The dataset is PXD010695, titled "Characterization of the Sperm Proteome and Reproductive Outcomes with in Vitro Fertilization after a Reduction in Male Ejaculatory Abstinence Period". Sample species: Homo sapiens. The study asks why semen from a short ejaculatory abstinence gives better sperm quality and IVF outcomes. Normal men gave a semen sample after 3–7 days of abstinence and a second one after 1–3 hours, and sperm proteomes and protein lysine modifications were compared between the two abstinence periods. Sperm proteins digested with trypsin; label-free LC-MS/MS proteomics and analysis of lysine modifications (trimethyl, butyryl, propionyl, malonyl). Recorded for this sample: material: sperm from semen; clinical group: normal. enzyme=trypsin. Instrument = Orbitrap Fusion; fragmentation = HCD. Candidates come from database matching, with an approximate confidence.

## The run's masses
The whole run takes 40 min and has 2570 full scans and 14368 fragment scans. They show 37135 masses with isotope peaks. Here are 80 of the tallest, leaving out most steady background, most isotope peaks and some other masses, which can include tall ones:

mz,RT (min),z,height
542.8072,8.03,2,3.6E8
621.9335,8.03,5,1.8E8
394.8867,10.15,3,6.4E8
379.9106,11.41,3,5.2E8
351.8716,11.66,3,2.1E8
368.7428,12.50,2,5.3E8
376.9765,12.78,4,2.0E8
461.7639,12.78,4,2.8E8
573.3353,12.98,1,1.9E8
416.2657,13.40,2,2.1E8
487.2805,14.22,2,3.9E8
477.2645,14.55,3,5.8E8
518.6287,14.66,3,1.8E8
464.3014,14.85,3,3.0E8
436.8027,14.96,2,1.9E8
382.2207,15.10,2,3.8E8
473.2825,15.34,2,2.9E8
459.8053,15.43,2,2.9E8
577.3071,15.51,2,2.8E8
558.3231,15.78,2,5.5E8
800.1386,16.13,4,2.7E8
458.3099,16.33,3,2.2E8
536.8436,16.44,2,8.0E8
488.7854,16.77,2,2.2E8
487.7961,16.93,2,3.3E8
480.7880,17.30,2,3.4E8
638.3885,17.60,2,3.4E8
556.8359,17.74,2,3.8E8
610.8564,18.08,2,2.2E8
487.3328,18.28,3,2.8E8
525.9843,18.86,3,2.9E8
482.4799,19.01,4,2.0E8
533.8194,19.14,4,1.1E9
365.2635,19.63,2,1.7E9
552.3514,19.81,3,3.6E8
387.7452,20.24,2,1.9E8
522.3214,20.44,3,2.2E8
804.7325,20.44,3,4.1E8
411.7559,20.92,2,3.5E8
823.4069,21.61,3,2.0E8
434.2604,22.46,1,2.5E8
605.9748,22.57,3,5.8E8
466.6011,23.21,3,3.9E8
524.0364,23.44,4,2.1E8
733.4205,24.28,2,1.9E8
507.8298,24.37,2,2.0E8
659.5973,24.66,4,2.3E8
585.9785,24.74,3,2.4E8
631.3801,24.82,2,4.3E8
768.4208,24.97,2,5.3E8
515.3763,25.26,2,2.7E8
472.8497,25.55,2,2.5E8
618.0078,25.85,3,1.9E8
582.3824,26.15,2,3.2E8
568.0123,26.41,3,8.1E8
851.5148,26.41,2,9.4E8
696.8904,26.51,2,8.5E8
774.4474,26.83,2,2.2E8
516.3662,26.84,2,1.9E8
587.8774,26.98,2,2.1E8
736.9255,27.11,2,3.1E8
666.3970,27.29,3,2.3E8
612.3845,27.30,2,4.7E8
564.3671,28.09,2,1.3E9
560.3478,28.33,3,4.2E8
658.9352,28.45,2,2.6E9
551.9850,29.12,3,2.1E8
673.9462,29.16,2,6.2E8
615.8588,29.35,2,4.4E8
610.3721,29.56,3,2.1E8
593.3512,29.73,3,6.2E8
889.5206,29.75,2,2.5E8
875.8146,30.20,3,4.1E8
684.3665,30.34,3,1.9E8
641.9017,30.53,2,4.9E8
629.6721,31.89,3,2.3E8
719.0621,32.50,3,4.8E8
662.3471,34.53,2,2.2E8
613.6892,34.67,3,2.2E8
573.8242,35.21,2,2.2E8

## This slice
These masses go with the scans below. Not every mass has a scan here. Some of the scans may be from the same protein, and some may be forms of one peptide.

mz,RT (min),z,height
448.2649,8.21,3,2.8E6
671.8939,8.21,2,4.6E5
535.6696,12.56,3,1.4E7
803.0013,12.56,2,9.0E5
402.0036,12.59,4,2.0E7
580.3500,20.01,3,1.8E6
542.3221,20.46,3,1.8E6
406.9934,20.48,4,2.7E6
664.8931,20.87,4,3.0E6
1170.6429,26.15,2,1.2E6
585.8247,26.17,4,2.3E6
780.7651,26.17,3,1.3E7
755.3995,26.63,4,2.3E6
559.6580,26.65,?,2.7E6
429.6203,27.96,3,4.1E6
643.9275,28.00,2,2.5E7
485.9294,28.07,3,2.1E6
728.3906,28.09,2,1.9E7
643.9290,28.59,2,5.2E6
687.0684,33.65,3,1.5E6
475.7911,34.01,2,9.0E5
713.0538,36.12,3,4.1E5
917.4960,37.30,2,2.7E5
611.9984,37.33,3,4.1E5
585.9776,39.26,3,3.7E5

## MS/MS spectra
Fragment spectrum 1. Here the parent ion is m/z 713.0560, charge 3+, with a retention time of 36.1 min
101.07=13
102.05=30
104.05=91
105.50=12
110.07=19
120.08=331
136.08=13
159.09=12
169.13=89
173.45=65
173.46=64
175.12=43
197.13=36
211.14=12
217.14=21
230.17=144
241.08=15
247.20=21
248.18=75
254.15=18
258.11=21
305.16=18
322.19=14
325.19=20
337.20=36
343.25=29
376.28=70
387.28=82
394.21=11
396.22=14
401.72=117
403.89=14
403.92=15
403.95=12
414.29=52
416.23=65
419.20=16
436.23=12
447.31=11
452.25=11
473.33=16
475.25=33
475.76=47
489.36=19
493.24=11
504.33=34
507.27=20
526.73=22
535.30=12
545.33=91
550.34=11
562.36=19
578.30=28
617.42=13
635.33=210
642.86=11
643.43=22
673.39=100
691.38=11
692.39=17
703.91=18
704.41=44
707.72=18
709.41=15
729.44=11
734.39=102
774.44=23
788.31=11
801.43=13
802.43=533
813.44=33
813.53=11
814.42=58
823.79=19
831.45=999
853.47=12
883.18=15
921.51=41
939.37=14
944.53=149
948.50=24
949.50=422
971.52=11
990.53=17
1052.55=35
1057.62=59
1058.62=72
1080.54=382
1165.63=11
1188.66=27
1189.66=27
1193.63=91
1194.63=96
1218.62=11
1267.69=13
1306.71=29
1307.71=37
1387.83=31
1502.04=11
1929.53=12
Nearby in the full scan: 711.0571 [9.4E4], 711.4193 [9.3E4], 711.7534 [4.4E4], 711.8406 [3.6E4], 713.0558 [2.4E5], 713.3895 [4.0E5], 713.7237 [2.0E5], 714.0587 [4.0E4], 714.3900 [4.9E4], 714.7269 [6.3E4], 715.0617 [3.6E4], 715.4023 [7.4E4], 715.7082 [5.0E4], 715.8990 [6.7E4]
Leading candidate: [TMT6plex]-LAMQEFMILPVGAANFR
Certainty: 0.99
Alternative assignments: nothing close
Annotated peaks: 101.07 is Q immonium, 102.05 is E immonium, 104.05 is M immonium, 120.08 is F immonium, 169.13 is internal PV-CO, 175.12 is y1, 197.13 is internal PV, 211.14 is internal LP, 230.17 is intact tag, 254.15 is internal PVG, 258.11 is internal QE, 305.16 is y2-NH3, 322.19 is y2, 325.19 is internal PVGA, 343.25 is b1, 396.22 is internal PVGAA, 414.29 is b2, 416.23 is y8++, 419.20 is y3-NH3, 436.23 is y3, 507.27 is y4, 545.33 is b3, 578.30 is y5, 635.33 is y6, 673.39 is b4, 734.39 is y7, 774.44 is a5, 802.43 is b5, 814.42 is y8-NH3, 831.45 is y8, 921.51 is a6, 944.53 is y9, 949.50 is b6, 1057.62 is y10, 1058.62 is y10 iso1, 1080.54 is b7, 1165.63 is a8, 1188.66 is y11, 1189.66 is y11 iso1, 1193.63 is b8, 1194.63 is b8 iso1, 1306.71 is b9, 1307.71 is b9 iso1

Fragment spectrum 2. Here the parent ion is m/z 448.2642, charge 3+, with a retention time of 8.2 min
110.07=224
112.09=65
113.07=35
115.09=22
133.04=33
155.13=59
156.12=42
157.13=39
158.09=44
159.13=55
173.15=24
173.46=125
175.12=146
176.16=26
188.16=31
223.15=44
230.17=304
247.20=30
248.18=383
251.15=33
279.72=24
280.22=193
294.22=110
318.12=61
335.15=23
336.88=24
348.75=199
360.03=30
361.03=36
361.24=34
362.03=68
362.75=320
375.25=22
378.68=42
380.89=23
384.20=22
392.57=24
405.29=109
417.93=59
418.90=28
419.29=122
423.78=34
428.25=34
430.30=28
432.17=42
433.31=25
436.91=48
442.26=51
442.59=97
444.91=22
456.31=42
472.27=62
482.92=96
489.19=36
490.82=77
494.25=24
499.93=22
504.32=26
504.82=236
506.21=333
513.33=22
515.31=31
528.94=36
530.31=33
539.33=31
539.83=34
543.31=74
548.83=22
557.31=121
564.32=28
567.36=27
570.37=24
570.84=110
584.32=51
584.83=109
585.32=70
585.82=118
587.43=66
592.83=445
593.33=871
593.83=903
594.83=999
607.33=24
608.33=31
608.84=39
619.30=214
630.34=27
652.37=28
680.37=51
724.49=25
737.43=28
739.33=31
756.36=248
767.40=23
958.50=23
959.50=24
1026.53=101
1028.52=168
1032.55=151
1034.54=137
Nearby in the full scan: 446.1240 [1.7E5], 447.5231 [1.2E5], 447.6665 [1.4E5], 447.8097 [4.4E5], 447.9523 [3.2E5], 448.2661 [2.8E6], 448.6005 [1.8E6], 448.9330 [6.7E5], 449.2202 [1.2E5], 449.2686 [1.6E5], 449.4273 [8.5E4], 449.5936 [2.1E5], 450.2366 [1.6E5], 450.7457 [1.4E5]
Leading candidate: [TMT6plex]-K[TMT6plex]HIGNC[Carbamidomethyl]R
Certainty: 0.98
Alternative assignments: nothing close
Annotated peaks: 110.07 is H immonium, 112.09 is R-NH3 immonium, 133.04 is C(cam) immonium, 158.09 is y1-NH3, 175.12 is y1, 230.17 is intact tag, 294.22 is b1++, 318.12 is y2-NH3, 335.15 is y2, 362.75 is b2++, 378.68 is y6++, 419.29 is b3++, 432.17 is y3-NH3, 442.26 is precursor-H2O+++, 442.59 is precursor-NH3+++, 489.19 is y4-NH3, 504.82 is b5++, 506.21 is y4, 587.43 is b1, 619.30 is y5, 724.49 is b2, 739.33 is y6-NH3, 756.36 is y6

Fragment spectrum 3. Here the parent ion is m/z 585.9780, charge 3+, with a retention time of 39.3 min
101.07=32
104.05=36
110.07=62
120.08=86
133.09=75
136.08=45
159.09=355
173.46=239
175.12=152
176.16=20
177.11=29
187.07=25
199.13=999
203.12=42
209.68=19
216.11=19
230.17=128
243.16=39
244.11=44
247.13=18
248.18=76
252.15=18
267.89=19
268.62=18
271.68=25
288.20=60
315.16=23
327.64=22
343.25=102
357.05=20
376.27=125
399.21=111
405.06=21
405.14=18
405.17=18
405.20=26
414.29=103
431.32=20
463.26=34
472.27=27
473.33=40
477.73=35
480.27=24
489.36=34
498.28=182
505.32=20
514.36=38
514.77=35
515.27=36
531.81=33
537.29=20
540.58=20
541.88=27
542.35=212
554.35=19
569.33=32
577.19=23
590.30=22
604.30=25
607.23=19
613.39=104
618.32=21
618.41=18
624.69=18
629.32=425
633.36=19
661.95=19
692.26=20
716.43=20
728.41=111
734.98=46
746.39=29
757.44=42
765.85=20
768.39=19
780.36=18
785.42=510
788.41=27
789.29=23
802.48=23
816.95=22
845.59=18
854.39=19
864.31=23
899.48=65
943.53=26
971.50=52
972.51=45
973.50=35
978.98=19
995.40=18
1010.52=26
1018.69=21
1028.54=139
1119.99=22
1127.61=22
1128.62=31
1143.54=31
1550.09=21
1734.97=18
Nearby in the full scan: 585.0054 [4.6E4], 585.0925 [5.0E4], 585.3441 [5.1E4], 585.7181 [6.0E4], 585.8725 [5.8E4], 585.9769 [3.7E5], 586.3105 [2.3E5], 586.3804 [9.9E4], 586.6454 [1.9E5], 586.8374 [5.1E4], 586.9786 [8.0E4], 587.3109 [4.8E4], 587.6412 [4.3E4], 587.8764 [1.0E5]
Leading candidate: [TMT6plex]-LAQAN[Deamidated]GWGVMVSHR
Certainty: 0.99
Alternative assignments: nothing close
Annotated peaks: 101.07 is Q immonium, 104.05 is M immonium, 110.07 is H immonium, 159.09 is W immonium, 175.12 is y1, 187.07 is internal AN[Deamidated], 216.11 is internal GW-CO, 230.17 is intact tag, 244.11 is internal GW, 315.16 is y5++, 343.25 is b1, 399.21 is y3, 414.29 is b2, 477.73 is y8-NH3++, 480.27 is y4-H2O, 498.28 is y4, 514.36 is a3, 542.35 is b3, 613.39 is b4, 629.32 is y5, 768.39 is y7-NH3, 1010.52 is b8-H2O, 1028.54 is b8, 1127.61 is b9, 1128.62 is b9 iso1, 1143.54 is y10

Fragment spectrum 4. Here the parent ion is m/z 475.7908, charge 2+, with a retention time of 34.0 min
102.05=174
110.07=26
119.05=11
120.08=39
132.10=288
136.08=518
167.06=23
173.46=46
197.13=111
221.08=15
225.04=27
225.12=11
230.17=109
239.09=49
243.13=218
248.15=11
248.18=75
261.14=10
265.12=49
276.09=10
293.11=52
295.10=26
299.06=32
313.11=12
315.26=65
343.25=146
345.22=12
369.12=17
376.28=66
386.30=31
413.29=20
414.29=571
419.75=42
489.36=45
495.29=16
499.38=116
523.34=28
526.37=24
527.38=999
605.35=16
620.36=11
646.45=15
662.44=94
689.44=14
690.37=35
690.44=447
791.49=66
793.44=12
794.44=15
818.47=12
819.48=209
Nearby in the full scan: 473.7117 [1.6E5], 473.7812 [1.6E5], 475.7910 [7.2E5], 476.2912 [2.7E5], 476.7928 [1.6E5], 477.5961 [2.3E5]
Leading candidate: no peptide assigned

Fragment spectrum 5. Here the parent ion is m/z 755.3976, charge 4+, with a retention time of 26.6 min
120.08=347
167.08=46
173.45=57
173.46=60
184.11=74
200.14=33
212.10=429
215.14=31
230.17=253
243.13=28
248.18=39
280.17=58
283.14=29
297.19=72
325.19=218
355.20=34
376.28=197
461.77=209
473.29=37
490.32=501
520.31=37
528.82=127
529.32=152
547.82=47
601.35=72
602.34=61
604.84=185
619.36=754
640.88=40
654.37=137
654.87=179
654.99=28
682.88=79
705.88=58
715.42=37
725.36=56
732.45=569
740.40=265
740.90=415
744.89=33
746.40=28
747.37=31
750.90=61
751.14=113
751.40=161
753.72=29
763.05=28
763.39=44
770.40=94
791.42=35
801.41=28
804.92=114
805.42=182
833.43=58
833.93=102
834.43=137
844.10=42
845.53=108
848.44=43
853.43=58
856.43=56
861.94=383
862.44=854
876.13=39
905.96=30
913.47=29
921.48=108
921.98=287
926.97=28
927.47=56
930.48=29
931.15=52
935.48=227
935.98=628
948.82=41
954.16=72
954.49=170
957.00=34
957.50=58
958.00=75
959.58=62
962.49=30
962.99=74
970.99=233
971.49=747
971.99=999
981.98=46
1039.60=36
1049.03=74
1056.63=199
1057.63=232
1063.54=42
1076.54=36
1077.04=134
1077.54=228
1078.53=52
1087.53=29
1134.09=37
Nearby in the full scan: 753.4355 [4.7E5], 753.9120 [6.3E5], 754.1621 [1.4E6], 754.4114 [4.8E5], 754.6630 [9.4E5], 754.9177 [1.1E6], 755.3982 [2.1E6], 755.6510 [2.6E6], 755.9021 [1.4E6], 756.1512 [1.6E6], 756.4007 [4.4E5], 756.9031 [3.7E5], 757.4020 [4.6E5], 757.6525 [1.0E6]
Leading candidate: no reliable match

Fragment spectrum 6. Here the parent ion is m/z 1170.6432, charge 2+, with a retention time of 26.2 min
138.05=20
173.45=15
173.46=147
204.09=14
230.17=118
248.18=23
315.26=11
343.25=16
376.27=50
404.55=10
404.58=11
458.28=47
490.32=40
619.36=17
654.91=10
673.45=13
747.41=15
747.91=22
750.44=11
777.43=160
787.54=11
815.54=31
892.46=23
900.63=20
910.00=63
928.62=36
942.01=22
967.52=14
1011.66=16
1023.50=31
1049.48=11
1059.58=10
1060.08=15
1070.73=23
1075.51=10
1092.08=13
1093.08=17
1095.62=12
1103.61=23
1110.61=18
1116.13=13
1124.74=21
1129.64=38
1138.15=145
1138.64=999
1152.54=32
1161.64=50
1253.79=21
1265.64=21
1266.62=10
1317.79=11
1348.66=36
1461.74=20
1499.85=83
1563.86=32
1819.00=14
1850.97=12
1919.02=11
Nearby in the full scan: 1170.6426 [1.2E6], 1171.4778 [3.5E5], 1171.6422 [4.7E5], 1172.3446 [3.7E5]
Leading candidate: [TMT6plex]-IDK[TMT6plex]LM[Oxidation]IEMDGTENK[TMT6plex]
Certainty: 0.99
Alternative assignments: nothing close
Annotated peaks: 230.17 is intact tag, 315.26 is a1, 343.25 is b1, 376.27 is y1, 458.28 is b2, 490.32 is y2, 619.36 is y3, 777.43 is y5, 787.54 is a3, 815.54 is b3, 892.46 is y6, 900.63 is a4, 910.00 is y12-CH4SO++, 928.62 is b4, 942.01 is y12++, 1011.66 is b5-CH4SO, 1023.50 is y7, 1124.74 is b6-CH4SO, 1138.64 is precursor-CH4SO++, 1152.54 is y8, 1161.64 is precursor-H2O++, 1253.79 is b7-CH4SO, 1265.64 is y9, 1317.79 is b7, 1348.66 is y10-CH4SO, 1461.74 is y11-CH4SO, 1499.85 is b9-CH4SO, 1563.86 is b9, 1819.00 is y12-CH4SO, 1850.97 is b12

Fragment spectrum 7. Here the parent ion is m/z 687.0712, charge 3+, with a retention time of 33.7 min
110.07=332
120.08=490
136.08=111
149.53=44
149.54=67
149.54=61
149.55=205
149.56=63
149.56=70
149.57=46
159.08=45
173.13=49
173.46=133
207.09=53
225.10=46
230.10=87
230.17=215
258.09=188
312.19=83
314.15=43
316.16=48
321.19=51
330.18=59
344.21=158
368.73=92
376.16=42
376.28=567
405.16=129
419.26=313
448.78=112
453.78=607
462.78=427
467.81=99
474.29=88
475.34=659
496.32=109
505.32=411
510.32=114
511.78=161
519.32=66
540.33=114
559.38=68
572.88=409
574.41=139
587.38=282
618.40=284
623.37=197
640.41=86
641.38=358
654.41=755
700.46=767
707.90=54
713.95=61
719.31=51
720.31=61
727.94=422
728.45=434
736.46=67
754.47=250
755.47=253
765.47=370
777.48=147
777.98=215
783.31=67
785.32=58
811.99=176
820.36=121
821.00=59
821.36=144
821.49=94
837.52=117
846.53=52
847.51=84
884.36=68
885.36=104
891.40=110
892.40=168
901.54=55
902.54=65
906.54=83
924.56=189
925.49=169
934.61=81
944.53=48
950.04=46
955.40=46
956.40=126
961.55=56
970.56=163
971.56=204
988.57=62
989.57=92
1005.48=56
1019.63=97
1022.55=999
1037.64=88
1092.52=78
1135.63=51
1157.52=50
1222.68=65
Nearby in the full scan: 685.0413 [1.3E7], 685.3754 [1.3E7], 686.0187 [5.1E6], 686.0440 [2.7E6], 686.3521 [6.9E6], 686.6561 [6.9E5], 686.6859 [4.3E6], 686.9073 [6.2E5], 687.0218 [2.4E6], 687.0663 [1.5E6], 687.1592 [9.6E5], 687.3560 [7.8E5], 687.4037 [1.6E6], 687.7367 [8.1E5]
Leading candidate: [TMT6plex]-LMLLHSLPC[Carbamidomethyl]FIEK[TMT6plex]
Certainty: 0.90
Alternative assignments: nothing close
Annotated peaks: 110.07 is H immonium, 120.08 is F immonium, 207.09 is internal HS-H2O, 225.10 is internal HS, 230.10 is internal PC[Carbamidomethyl]-CO, 230.17 is intact tag, 258.09 is internal PC[Carbamidomethyl], 376.28 is y1, 405.16 is internal PC[Carbamidomethyl]F, 419.26 is b5++, 453.78 is b6-H2O++, 462.78 is b6++, 474.29 is b2, 505.32 is y2, 510.32 is b7-H2O++, 511.78 is y6++, 519.32 is b7++, 559.38 is a3, 587.38 is b3, 618.40 is y3, 700.46 is b4, 765.47 is y4, 837.52 is b5, 906.54 is b6-H2O, 924.56 is b6, 1019.63 is b7-H2O, 1022.55 is y6, 1037.64 is b7, 1135.63 is y7, 1222.68 is y8
Another precursor seems to contribute: [TMT6plex]-K[TMT6plex]FSLPLYFVSAADGTNVVK[TMT6plex], charge 4, m/z 686.66; its peaks: 475.34 is y2, 574.41 is y3, 846.53 is y6, 934.61 is b4, 961.55 is y7

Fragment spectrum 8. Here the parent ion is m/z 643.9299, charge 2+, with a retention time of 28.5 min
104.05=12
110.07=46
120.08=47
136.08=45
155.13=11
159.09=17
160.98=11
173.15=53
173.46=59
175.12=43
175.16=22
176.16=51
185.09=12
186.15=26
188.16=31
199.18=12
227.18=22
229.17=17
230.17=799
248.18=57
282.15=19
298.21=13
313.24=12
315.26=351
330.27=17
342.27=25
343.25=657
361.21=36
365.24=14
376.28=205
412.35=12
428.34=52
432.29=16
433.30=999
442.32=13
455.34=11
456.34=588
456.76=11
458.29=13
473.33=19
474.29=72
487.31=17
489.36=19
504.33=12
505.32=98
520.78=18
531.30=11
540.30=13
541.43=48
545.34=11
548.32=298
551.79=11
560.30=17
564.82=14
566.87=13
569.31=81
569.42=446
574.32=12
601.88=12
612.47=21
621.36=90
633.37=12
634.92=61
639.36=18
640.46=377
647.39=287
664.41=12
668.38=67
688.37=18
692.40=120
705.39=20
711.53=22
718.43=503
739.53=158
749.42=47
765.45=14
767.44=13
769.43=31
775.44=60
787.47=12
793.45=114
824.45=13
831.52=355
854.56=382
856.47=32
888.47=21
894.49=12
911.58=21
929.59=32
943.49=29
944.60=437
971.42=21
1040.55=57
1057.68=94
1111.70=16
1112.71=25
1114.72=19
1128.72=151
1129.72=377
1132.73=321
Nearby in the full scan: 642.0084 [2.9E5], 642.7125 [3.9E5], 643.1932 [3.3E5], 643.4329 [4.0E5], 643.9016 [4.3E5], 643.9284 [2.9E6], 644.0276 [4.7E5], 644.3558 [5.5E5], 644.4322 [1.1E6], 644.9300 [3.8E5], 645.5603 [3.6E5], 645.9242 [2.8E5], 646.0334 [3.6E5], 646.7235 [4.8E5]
Leading candidate: [TMT6plex]-ILLAVN[Deamidated]GK[TMT6plex]
Certainty: 0.99
Alternative assignments: nothing close
Annotated peaks: 199.18 is internal LL-CO, 227.18 is internal LL, 230.17 is intact tag, 298.21 is internal LLA, 315.26 is a1, 343.25 is b1, 376.28 is y1, 428.34 is a2, 433.30 is y2, 456.34 is b2, 531.30 is y3-NH3, 541.43 is a3, 548.32 is y3, 569.42 is b3, 612.47 is a4, 634.92 is precursor-H2O++, 640.46 is b4, 647.39 is y4, 711.53 is a5, 718.43 is y5, 739.53 is b5, 831.52 is y6, 854.56 is b6, 911.58 is b7, 944.60 is y7

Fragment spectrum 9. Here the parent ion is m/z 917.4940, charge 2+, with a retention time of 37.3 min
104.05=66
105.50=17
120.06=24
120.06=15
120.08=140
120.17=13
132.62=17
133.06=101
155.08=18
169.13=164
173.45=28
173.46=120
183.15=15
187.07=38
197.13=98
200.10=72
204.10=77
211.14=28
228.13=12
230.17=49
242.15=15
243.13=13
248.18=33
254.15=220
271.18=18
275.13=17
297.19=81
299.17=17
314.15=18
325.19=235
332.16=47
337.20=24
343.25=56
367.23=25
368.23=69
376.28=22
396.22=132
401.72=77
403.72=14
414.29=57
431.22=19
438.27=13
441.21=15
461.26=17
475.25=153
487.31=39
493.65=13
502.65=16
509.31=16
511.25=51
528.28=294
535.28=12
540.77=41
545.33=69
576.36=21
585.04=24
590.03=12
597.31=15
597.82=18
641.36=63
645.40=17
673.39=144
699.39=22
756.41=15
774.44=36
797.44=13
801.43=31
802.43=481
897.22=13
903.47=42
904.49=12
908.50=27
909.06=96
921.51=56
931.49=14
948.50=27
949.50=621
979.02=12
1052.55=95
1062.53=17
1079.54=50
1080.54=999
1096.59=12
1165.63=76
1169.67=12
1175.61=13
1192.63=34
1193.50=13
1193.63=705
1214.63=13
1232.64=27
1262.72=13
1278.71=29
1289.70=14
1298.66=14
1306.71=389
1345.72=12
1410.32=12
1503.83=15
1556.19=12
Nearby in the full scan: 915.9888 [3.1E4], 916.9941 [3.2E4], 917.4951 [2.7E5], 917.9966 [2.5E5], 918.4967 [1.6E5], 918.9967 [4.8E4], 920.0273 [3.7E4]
Relative to scan 1, the neutral mass is about 303.17 Da lighter. Shared peaks include scan 1's b2, b3, b4, b5, b6, b7, b8 and b9. Shifted by that mass: that scan's y3 to 133.06 (y1 here), y4 to 204.10 (y2 here), y5 to 275.13 (y3 here), y6 to 332.16 (y4 here), y7 to 431.22 (y5 here).
Leading candidate: [TMT6plex]-LAMQEFMILPVGAAN
Certainty: 0.99
Alternative assignments: nothing close
Annotated peaks: 104.05 is M immonium, 120.08 is F immonium, 133.06 is y1, 169.13 is internal PV-CO, 183.15 is internal LP-CO, 187.07 is y2-NH3, 197.13 is internal PV, 200.10 is internal GAA, 204.10 is y2, 211.14 is internal LP, 228.13 is internal VGA, 230.17 is intact tag, 254.15 is internal PVG, 275.13 is y3, 299.17 is internal VGAA, 314.15 is y4-H2O, 325.19 is internal PVGA, 332.16 is y4, 343.25 is b1, 367.23 is internal LPVG, 396.22 is internal PVGAA, 414.29 is b2, 431.22 is y5, 511.25 is y6-NH3, 528.28 is y6, 545.33 is b3, 641.36 is y7, 645.40 is a4, 673.39 is b4, 774.44 is a5, 802.43 is b5, 921.51 is a6, 931.49 is b6-H2O, 949.50 is b6, 1052.55 is a7, 1062.53 is b7-H2O, 1080.54 is b7, 1165.63 is a8, 1175.61 is b8-H2O, 1193.63 is b8, 1278.71 is a9, 1306.71 is b9

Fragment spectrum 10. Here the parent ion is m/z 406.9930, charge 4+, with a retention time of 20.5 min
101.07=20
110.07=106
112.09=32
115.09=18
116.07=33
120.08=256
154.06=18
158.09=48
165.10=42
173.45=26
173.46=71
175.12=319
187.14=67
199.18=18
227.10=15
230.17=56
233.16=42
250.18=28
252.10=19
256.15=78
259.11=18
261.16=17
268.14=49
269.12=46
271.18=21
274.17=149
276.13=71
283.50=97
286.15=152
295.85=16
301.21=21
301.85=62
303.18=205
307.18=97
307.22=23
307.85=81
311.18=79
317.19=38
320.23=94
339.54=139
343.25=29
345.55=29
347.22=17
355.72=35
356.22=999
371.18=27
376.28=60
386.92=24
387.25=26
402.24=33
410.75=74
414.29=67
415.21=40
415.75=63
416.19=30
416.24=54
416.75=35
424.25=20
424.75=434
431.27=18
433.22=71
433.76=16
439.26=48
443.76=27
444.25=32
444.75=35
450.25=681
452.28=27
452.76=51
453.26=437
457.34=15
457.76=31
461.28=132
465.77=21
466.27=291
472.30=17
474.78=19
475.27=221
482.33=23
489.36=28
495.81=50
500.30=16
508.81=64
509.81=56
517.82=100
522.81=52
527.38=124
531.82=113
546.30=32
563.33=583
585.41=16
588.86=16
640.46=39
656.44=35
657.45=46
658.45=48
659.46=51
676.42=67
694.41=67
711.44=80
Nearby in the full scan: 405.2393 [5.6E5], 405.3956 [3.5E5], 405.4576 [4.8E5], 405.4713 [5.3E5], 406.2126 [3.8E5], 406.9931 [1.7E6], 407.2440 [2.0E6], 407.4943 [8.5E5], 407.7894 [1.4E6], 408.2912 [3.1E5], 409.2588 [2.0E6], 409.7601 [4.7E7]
Leading candidate: [TMT6plex]-IRPDHTLLFQR
Certainty: 0.99
Alternative assignments: nothing close
Annotated peaks: 101.07 is Q immonium, 110.07 is H immonium, 112.09 is R-NH3 immonium, 120.08 is F immonium, 158.09 is y1-NH3, 175.12 is y1, 230.17 is intact tag, 233.16 is internal LF-CO, 250.18 is b2++, 261.16 is internal LF, 276.13 is internal FQ, 283.50 is b5+++, 286.15 is y2-NH3, 303.18 is y2, 317.19 is b6+++, 343.25 is b1, 347.22 is b4-H2O++, 356.22 is b4++, 415.75 is b5-H2O++, 416.24 is b5-NH3++, 424.75 is b5++, 433.22 is y3-NH3, 450.25 is y3, 466.27 is b6-H2O++, 475.27 is b6++, 482.33 is b2-NH3, 522.81 is b7-H2O++, 531.82 is b7++, 546.30 is y4-NH3, 563.33 is y4, 676.42 is y5, 694.41 is b4-NH3, 711.44 is b4

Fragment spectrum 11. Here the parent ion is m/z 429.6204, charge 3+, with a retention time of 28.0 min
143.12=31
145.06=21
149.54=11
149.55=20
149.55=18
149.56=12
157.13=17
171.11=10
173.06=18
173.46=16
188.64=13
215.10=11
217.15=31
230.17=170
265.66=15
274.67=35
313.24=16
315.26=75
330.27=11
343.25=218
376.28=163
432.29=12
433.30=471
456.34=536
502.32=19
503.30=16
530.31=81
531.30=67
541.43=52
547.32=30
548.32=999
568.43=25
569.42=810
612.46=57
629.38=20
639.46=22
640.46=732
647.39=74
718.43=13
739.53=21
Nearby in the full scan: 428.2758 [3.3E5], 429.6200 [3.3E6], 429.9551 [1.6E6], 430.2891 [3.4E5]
Same neutral mass as scan 8, in a different charge state. The peaks in common include that scan's b3, b4, b5, y1, y2, y3, y4 and y5.
Leading candidate: [TMT6plex]-ILLAVN[Deamidated]GK[TMT6plex]
Certainty: 0.99
Alternative assignments: nothing close
Annotated peaks: 143.12 is internal AV-CO, 145.06 is internal N[Deamidated]G-CO, 171.11 is internal AV, 173.06 is internal N[Deamidated]G, 188.64 is y1++, 215.10 is internal VN[Deamidated], 217.15 is y2++, 230.17 is intact tag, 274.67 is y3++, 315.26 is a1, 343.25 is b1, 376.28 is y1, 433.30 is y2, 456.34 is b2, 530.31 is y3-H2O, 531.30 is y3-NH3, 541.43 is a3, 548.32 is y3, 569.42 is b3, 612.46 is a4, 629.38 is y4-H2O, 640.46 is b4, 647.39 is y4, 718.43 is y5, 739.53 is b5

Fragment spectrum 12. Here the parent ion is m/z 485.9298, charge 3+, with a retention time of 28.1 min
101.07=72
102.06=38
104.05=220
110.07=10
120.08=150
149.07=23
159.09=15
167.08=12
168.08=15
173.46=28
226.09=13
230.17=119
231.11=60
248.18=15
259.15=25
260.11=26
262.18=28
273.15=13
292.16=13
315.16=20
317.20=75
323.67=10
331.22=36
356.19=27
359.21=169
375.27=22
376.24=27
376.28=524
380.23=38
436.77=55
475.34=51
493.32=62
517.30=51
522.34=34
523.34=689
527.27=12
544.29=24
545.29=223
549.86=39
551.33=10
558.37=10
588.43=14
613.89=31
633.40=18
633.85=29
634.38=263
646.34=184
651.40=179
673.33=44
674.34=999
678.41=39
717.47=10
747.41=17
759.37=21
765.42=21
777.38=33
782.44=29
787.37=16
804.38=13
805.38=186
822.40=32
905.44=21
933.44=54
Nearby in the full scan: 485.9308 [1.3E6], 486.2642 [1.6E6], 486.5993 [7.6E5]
Leading candidate: [TMT6plex]-EWEMQFK[TMT6plex]
Certainty: 0.99
Alternative assignments: nothing close
Annotated peaks: 101.07 is Q immonium, 102.06 is E immonium, 104.05 is M immonium, 120.08 is F immonium, 159.09 is W immonium, 230.17 is intact tag, 260.11 is internal MQ, 262.18 is y2++, 331.22 is a1, 359.21 is b1, 376.28 is y1, 517.30 is a2, 523.34 is y2, 545.29 is b2, 633.40 is y3-H2O, 634.38 is y3-NH3, 646.34 is a3, 651.40 is y3, 674.34 is b3, 765.42 is y4-NH3, 777.38 is a4, 782.44 is y4, 787.37 is b4-H2O, 805.38 is b4, 905.44 is a5, 933.44 is b5

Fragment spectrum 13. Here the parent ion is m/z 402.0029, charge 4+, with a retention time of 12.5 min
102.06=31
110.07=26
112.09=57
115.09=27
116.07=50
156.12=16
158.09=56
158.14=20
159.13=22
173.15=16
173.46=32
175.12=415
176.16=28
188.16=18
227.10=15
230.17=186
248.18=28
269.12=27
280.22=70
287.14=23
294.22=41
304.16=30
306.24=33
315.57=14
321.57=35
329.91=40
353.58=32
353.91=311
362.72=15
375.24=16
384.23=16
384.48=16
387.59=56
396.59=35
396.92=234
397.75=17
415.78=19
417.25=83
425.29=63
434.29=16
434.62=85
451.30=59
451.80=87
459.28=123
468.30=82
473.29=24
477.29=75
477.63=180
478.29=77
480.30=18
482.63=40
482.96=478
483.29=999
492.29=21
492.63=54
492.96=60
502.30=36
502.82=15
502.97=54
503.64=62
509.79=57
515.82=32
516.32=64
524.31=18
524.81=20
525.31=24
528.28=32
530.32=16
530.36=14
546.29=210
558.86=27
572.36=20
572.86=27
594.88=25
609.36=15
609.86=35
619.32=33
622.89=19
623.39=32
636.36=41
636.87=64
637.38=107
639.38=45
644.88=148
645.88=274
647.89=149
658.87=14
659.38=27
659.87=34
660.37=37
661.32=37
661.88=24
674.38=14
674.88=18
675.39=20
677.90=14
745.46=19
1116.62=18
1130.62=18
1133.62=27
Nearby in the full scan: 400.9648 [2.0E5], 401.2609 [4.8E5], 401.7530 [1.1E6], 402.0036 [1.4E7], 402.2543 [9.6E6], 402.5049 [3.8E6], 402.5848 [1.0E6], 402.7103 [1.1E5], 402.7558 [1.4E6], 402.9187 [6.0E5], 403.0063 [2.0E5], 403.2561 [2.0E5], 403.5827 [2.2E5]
Leading candidate: [TMT6plex]-K[TMT6plex]K[TMT6plex]DELER
Certainty: 0.99
Alternative assignments: nothing close
Annotated peaks: 102.06 is E immonium, 112.09 is R-NH3 immonium, 158.09 is y1-NH3, 175.12 is y1, 230.17 is intact tag, 287.14 is y2-NH3, 294.22 is b1++, 304.16 is y2, 315.57 is b2+++, 353.91 is b3+++, 396.92 is b4+++, 417.25 is y3, 434.62 is b5+++, 477.63 is b6+++, 509.79 is y6++, 528.28 is y4-H2O, 530.36 is b3++, 546.29 is y4, 594.88 is b4++, 661.32 is y5

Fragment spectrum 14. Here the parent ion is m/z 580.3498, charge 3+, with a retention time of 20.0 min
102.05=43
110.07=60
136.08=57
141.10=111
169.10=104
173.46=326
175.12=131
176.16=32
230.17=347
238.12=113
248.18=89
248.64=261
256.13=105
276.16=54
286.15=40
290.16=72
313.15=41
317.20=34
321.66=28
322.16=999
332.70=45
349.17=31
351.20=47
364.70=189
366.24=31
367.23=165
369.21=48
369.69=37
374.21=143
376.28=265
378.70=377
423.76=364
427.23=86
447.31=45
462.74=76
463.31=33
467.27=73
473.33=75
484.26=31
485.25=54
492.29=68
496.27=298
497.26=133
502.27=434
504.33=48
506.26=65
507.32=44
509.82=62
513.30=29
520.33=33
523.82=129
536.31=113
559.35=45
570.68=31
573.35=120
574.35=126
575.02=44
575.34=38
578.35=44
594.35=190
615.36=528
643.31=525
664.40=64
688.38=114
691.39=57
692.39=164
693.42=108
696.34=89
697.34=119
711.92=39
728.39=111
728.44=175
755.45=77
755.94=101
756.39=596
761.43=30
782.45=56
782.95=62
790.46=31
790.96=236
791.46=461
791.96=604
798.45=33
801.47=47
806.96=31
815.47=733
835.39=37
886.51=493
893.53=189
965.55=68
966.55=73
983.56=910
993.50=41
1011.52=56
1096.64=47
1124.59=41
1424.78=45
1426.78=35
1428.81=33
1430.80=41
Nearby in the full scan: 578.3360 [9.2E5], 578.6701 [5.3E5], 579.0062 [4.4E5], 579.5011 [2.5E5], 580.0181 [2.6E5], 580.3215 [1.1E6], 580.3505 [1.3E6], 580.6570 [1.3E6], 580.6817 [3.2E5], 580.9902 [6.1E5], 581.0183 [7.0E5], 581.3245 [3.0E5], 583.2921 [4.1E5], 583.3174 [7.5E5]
Leading candidate: [TMT6plex]-SGK[TMT6plex]DSLVSMK[TMT6plex]
Certainty: 0.90
Alternative assignments: nothing close
Annotated peaks: 230.17 is intact tag, 317.20 is b1, 366.24 is b3++, 376.28 is y1, 423.76 is b4++, 467.27 is b5++, 496.27 is y7-NH3++, 507.32 is y2, 523.82 is b6++, 573.35 is b7++, 574.35 is precursor-H2O+++, 594.35 is y3, 693.42 is y4, 711.92 is y9++, 893.53 is y6
Another precursor seems to contribute: [TMT6plex]-HEM[Oxidation]LPASLIQAQR, charge 3, m/z 580.32; its peaks: 175.12 is y1, 374.21 is y3, 502.27 is y4, 615.36 is y5, 643.31 is b3, 728.44 is y6, 756.39 is b4, 815.47 is y7, 886.51 is y8, 983.56 is y9, 1011.52 is b7, 1096.64 is y10, 1124.59 is b8

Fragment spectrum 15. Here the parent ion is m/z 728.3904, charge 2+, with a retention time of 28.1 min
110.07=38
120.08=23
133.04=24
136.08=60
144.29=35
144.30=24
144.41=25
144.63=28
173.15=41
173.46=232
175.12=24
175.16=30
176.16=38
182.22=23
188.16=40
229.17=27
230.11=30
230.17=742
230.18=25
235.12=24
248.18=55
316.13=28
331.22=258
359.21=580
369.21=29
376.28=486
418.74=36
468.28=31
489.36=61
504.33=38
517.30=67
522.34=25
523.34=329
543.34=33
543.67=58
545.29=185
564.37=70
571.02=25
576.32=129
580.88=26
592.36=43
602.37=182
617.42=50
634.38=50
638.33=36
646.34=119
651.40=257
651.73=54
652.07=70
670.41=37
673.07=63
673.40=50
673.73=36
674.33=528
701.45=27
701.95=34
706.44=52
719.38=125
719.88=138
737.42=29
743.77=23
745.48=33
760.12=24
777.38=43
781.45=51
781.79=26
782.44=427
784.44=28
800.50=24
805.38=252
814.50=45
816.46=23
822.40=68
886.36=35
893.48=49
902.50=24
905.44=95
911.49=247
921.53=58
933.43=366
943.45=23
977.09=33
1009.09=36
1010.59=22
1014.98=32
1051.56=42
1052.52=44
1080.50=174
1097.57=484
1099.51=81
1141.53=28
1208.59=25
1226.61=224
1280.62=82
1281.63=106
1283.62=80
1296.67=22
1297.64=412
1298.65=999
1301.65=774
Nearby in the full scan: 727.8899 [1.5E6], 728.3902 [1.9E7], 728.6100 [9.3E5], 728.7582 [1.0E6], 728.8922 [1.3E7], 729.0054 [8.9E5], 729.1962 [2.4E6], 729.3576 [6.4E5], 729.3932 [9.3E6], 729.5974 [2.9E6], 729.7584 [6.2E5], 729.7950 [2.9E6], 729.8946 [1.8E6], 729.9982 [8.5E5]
The same neutral mass as scan 12, in a different charge state and at about the same time. Recurring here: that scan's b2, b3, b4, b5, y1, y2, y3 and y4.
Leading candidate: [TMT6plex]-EWEMQFK[TMT6plex]
Certainty: 0.99
Alternative assignments: nothing close
Annotated peaks: 120.08 is F immonium, 230.17 is intact tag, 316.13 is internal WE, 331.22 is a1, 359.21 is b1, 376.28 is y1, 517.30 is a2, 523.34 is y2, 545.29 is b2, 634.38 is y3-NH3, 646.34 is a3, 651.40 is y3, 674.33 is b3, 719.38 is precursor-H2O++, 719.88 is precursor-NH3++, 777.38 is a4, 782.44 is y4, 805.38 is b4, 893.48 is y5-H2O, 905.44 is a5, 911.49 is y5, 933.43 is b5, 1080.50 is b6, 1097.57 is y6

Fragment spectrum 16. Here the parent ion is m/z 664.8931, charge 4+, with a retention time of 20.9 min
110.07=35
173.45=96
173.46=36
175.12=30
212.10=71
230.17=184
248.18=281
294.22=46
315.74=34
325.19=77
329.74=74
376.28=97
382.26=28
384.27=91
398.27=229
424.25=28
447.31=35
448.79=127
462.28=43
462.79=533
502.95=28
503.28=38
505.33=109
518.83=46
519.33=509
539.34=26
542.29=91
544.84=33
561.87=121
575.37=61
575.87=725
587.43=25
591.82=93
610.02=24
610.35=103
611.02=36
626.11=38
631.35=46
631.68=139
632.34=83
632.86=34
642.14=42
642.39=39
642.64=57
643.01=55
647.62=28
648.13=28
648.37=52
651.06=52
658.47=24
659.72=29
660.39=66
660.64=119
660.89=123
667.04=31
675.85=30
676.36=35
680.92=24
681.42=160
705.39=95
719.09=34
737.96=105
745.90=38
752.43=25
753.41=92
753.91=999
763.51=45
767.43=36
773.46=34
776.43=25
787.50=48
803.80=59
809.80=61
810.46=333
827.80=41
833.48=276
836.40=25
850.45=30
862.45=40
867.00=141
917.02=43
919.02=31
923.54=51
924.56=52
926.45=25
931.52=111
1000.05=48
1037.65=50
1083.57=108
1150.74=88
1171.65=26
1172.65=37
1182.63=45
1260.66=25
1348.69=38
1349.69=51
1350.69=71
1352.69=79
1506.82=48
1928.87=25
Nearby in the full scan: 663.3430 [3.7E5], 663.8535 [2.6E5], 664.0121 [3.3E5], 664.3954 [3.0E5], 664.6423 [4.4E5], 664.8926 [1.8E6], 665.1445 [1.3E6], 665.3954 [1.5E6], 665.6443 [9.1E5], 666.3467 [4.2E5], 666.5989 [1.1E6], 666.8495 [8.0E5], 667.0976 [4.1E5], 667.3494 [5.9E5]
Leading candidate: none found

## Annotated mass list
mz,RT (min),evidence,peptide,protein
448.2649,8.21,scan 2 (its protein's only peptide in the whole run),[TMT6plex]-K[TMT6plex]HIGNC[Carbamidomethyl]R,HINT3 (rests on one peptide)
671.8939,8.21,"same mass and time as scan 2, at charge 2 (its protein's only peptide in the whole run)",[TMT6plex]-K[TMT6plex]HIGNC[Carbamidomethyl]R,HINT3 (rests on one peptide)
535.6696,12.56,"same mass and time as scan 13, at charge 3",[TMT6plex]-K[TMT6plex]K[TMT6plex]DELER,RPS5
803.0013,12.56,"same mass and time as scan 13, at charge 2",[TMT6plex]-K[TMT6plex]K[TMT6plex]DELER,RPS5
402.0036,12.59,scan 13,[TMT6plex]-K[TMT6plex]K[TMT6plex]DELER,RPS5
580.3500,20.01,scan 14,[TMT6plex]-SGK[TMT6plex]DSLVSMK[TMT6plex],LRGUK
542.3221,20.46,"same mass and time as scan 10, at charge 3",[TMT6plex]-IRPDHTLLFQR,LRGUK
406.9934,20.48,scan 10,[TMT6plex]-IRPDHTLLFQR,LRGUK
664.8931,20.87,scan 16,unknown,-
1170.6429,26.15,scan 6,[TMT6plex]-IDK[TMT6plex]LM[Oxidation]IEMDGTENK[TMT6plex],ENO1
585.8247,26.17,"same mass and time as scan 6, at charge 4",[TMT6plex]-IDK[TMT6plex]LM[Oxidation]IEMDGTENK[TMT6plex],ENO1
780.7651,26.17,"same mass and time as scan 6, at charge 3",[TMT6plex]-IDK[TMT6plex]LM[Oxidation]IEMDGTENK[TMT6plex],ENO1
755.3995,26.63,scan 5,unknown,-
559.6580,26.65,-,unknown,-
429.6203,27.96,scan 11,[TMT6plex]-ILLAVN[Deamidated]GK[TMT6plex],PGRMC2
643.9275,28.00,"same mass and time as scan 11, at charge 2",[TMT6plex]-ILLAVN[Deamidated]GK[TMT6plex],PGRMC2
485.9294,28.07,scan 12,[TMT6plex]-EWEMQFK[TMT6plex],PGRMC2
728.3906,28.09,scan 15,[TMT6plex]-EWEMQFK[TMT6plex],PGRMC2
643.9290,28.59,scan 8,[TMT6plex]-ILLAVN[Deamidated]GK[TMT6plex],PGRMC2
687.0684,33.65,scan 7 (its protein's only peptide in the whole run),[TMT6plex]-LMLLHSLPC[Carbamidomethyl]FIEK[TMT6plex],FERRY3 (rests on one peptide)
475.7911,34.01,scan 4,unknown,-
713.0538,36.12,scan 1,[TMT6plex]-LAMQEFMILPVGAANFR,ENO1
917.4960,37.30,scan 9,[TMT6plex]-LAMQEFMILPVGAAN,ENO1
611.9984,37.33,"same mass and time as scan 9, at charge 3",[TMT6plex]-LAMQEFMILPVGAAN,ENO1
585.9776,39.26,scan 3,[TMT6plex]-LAQAN[Deamidated]GWGVMVSHR,ENO1

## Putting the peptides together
- Scans 1, 3, 6 and 9: 4 peptides of Alpha-enolase (ENO1, P06733). These scans cover residues 90-103, 163-179 and 359-372 of its 434 residues.
- Scans 8, 11, 12 and 15: 2 peptides of Membrane-associated progesterone receptor component 2 (PGRMC2, O15173). These scans cover residues 119-126 and 185-191 of its 223 residues.
- Scans 10 and 14: 2 peptides of Leucine-rich repeat and guanylate kinase domain-containing protein (LRGUK, Q96M69). These scans cover residues 681-691 and 733-742 of its 825 residues.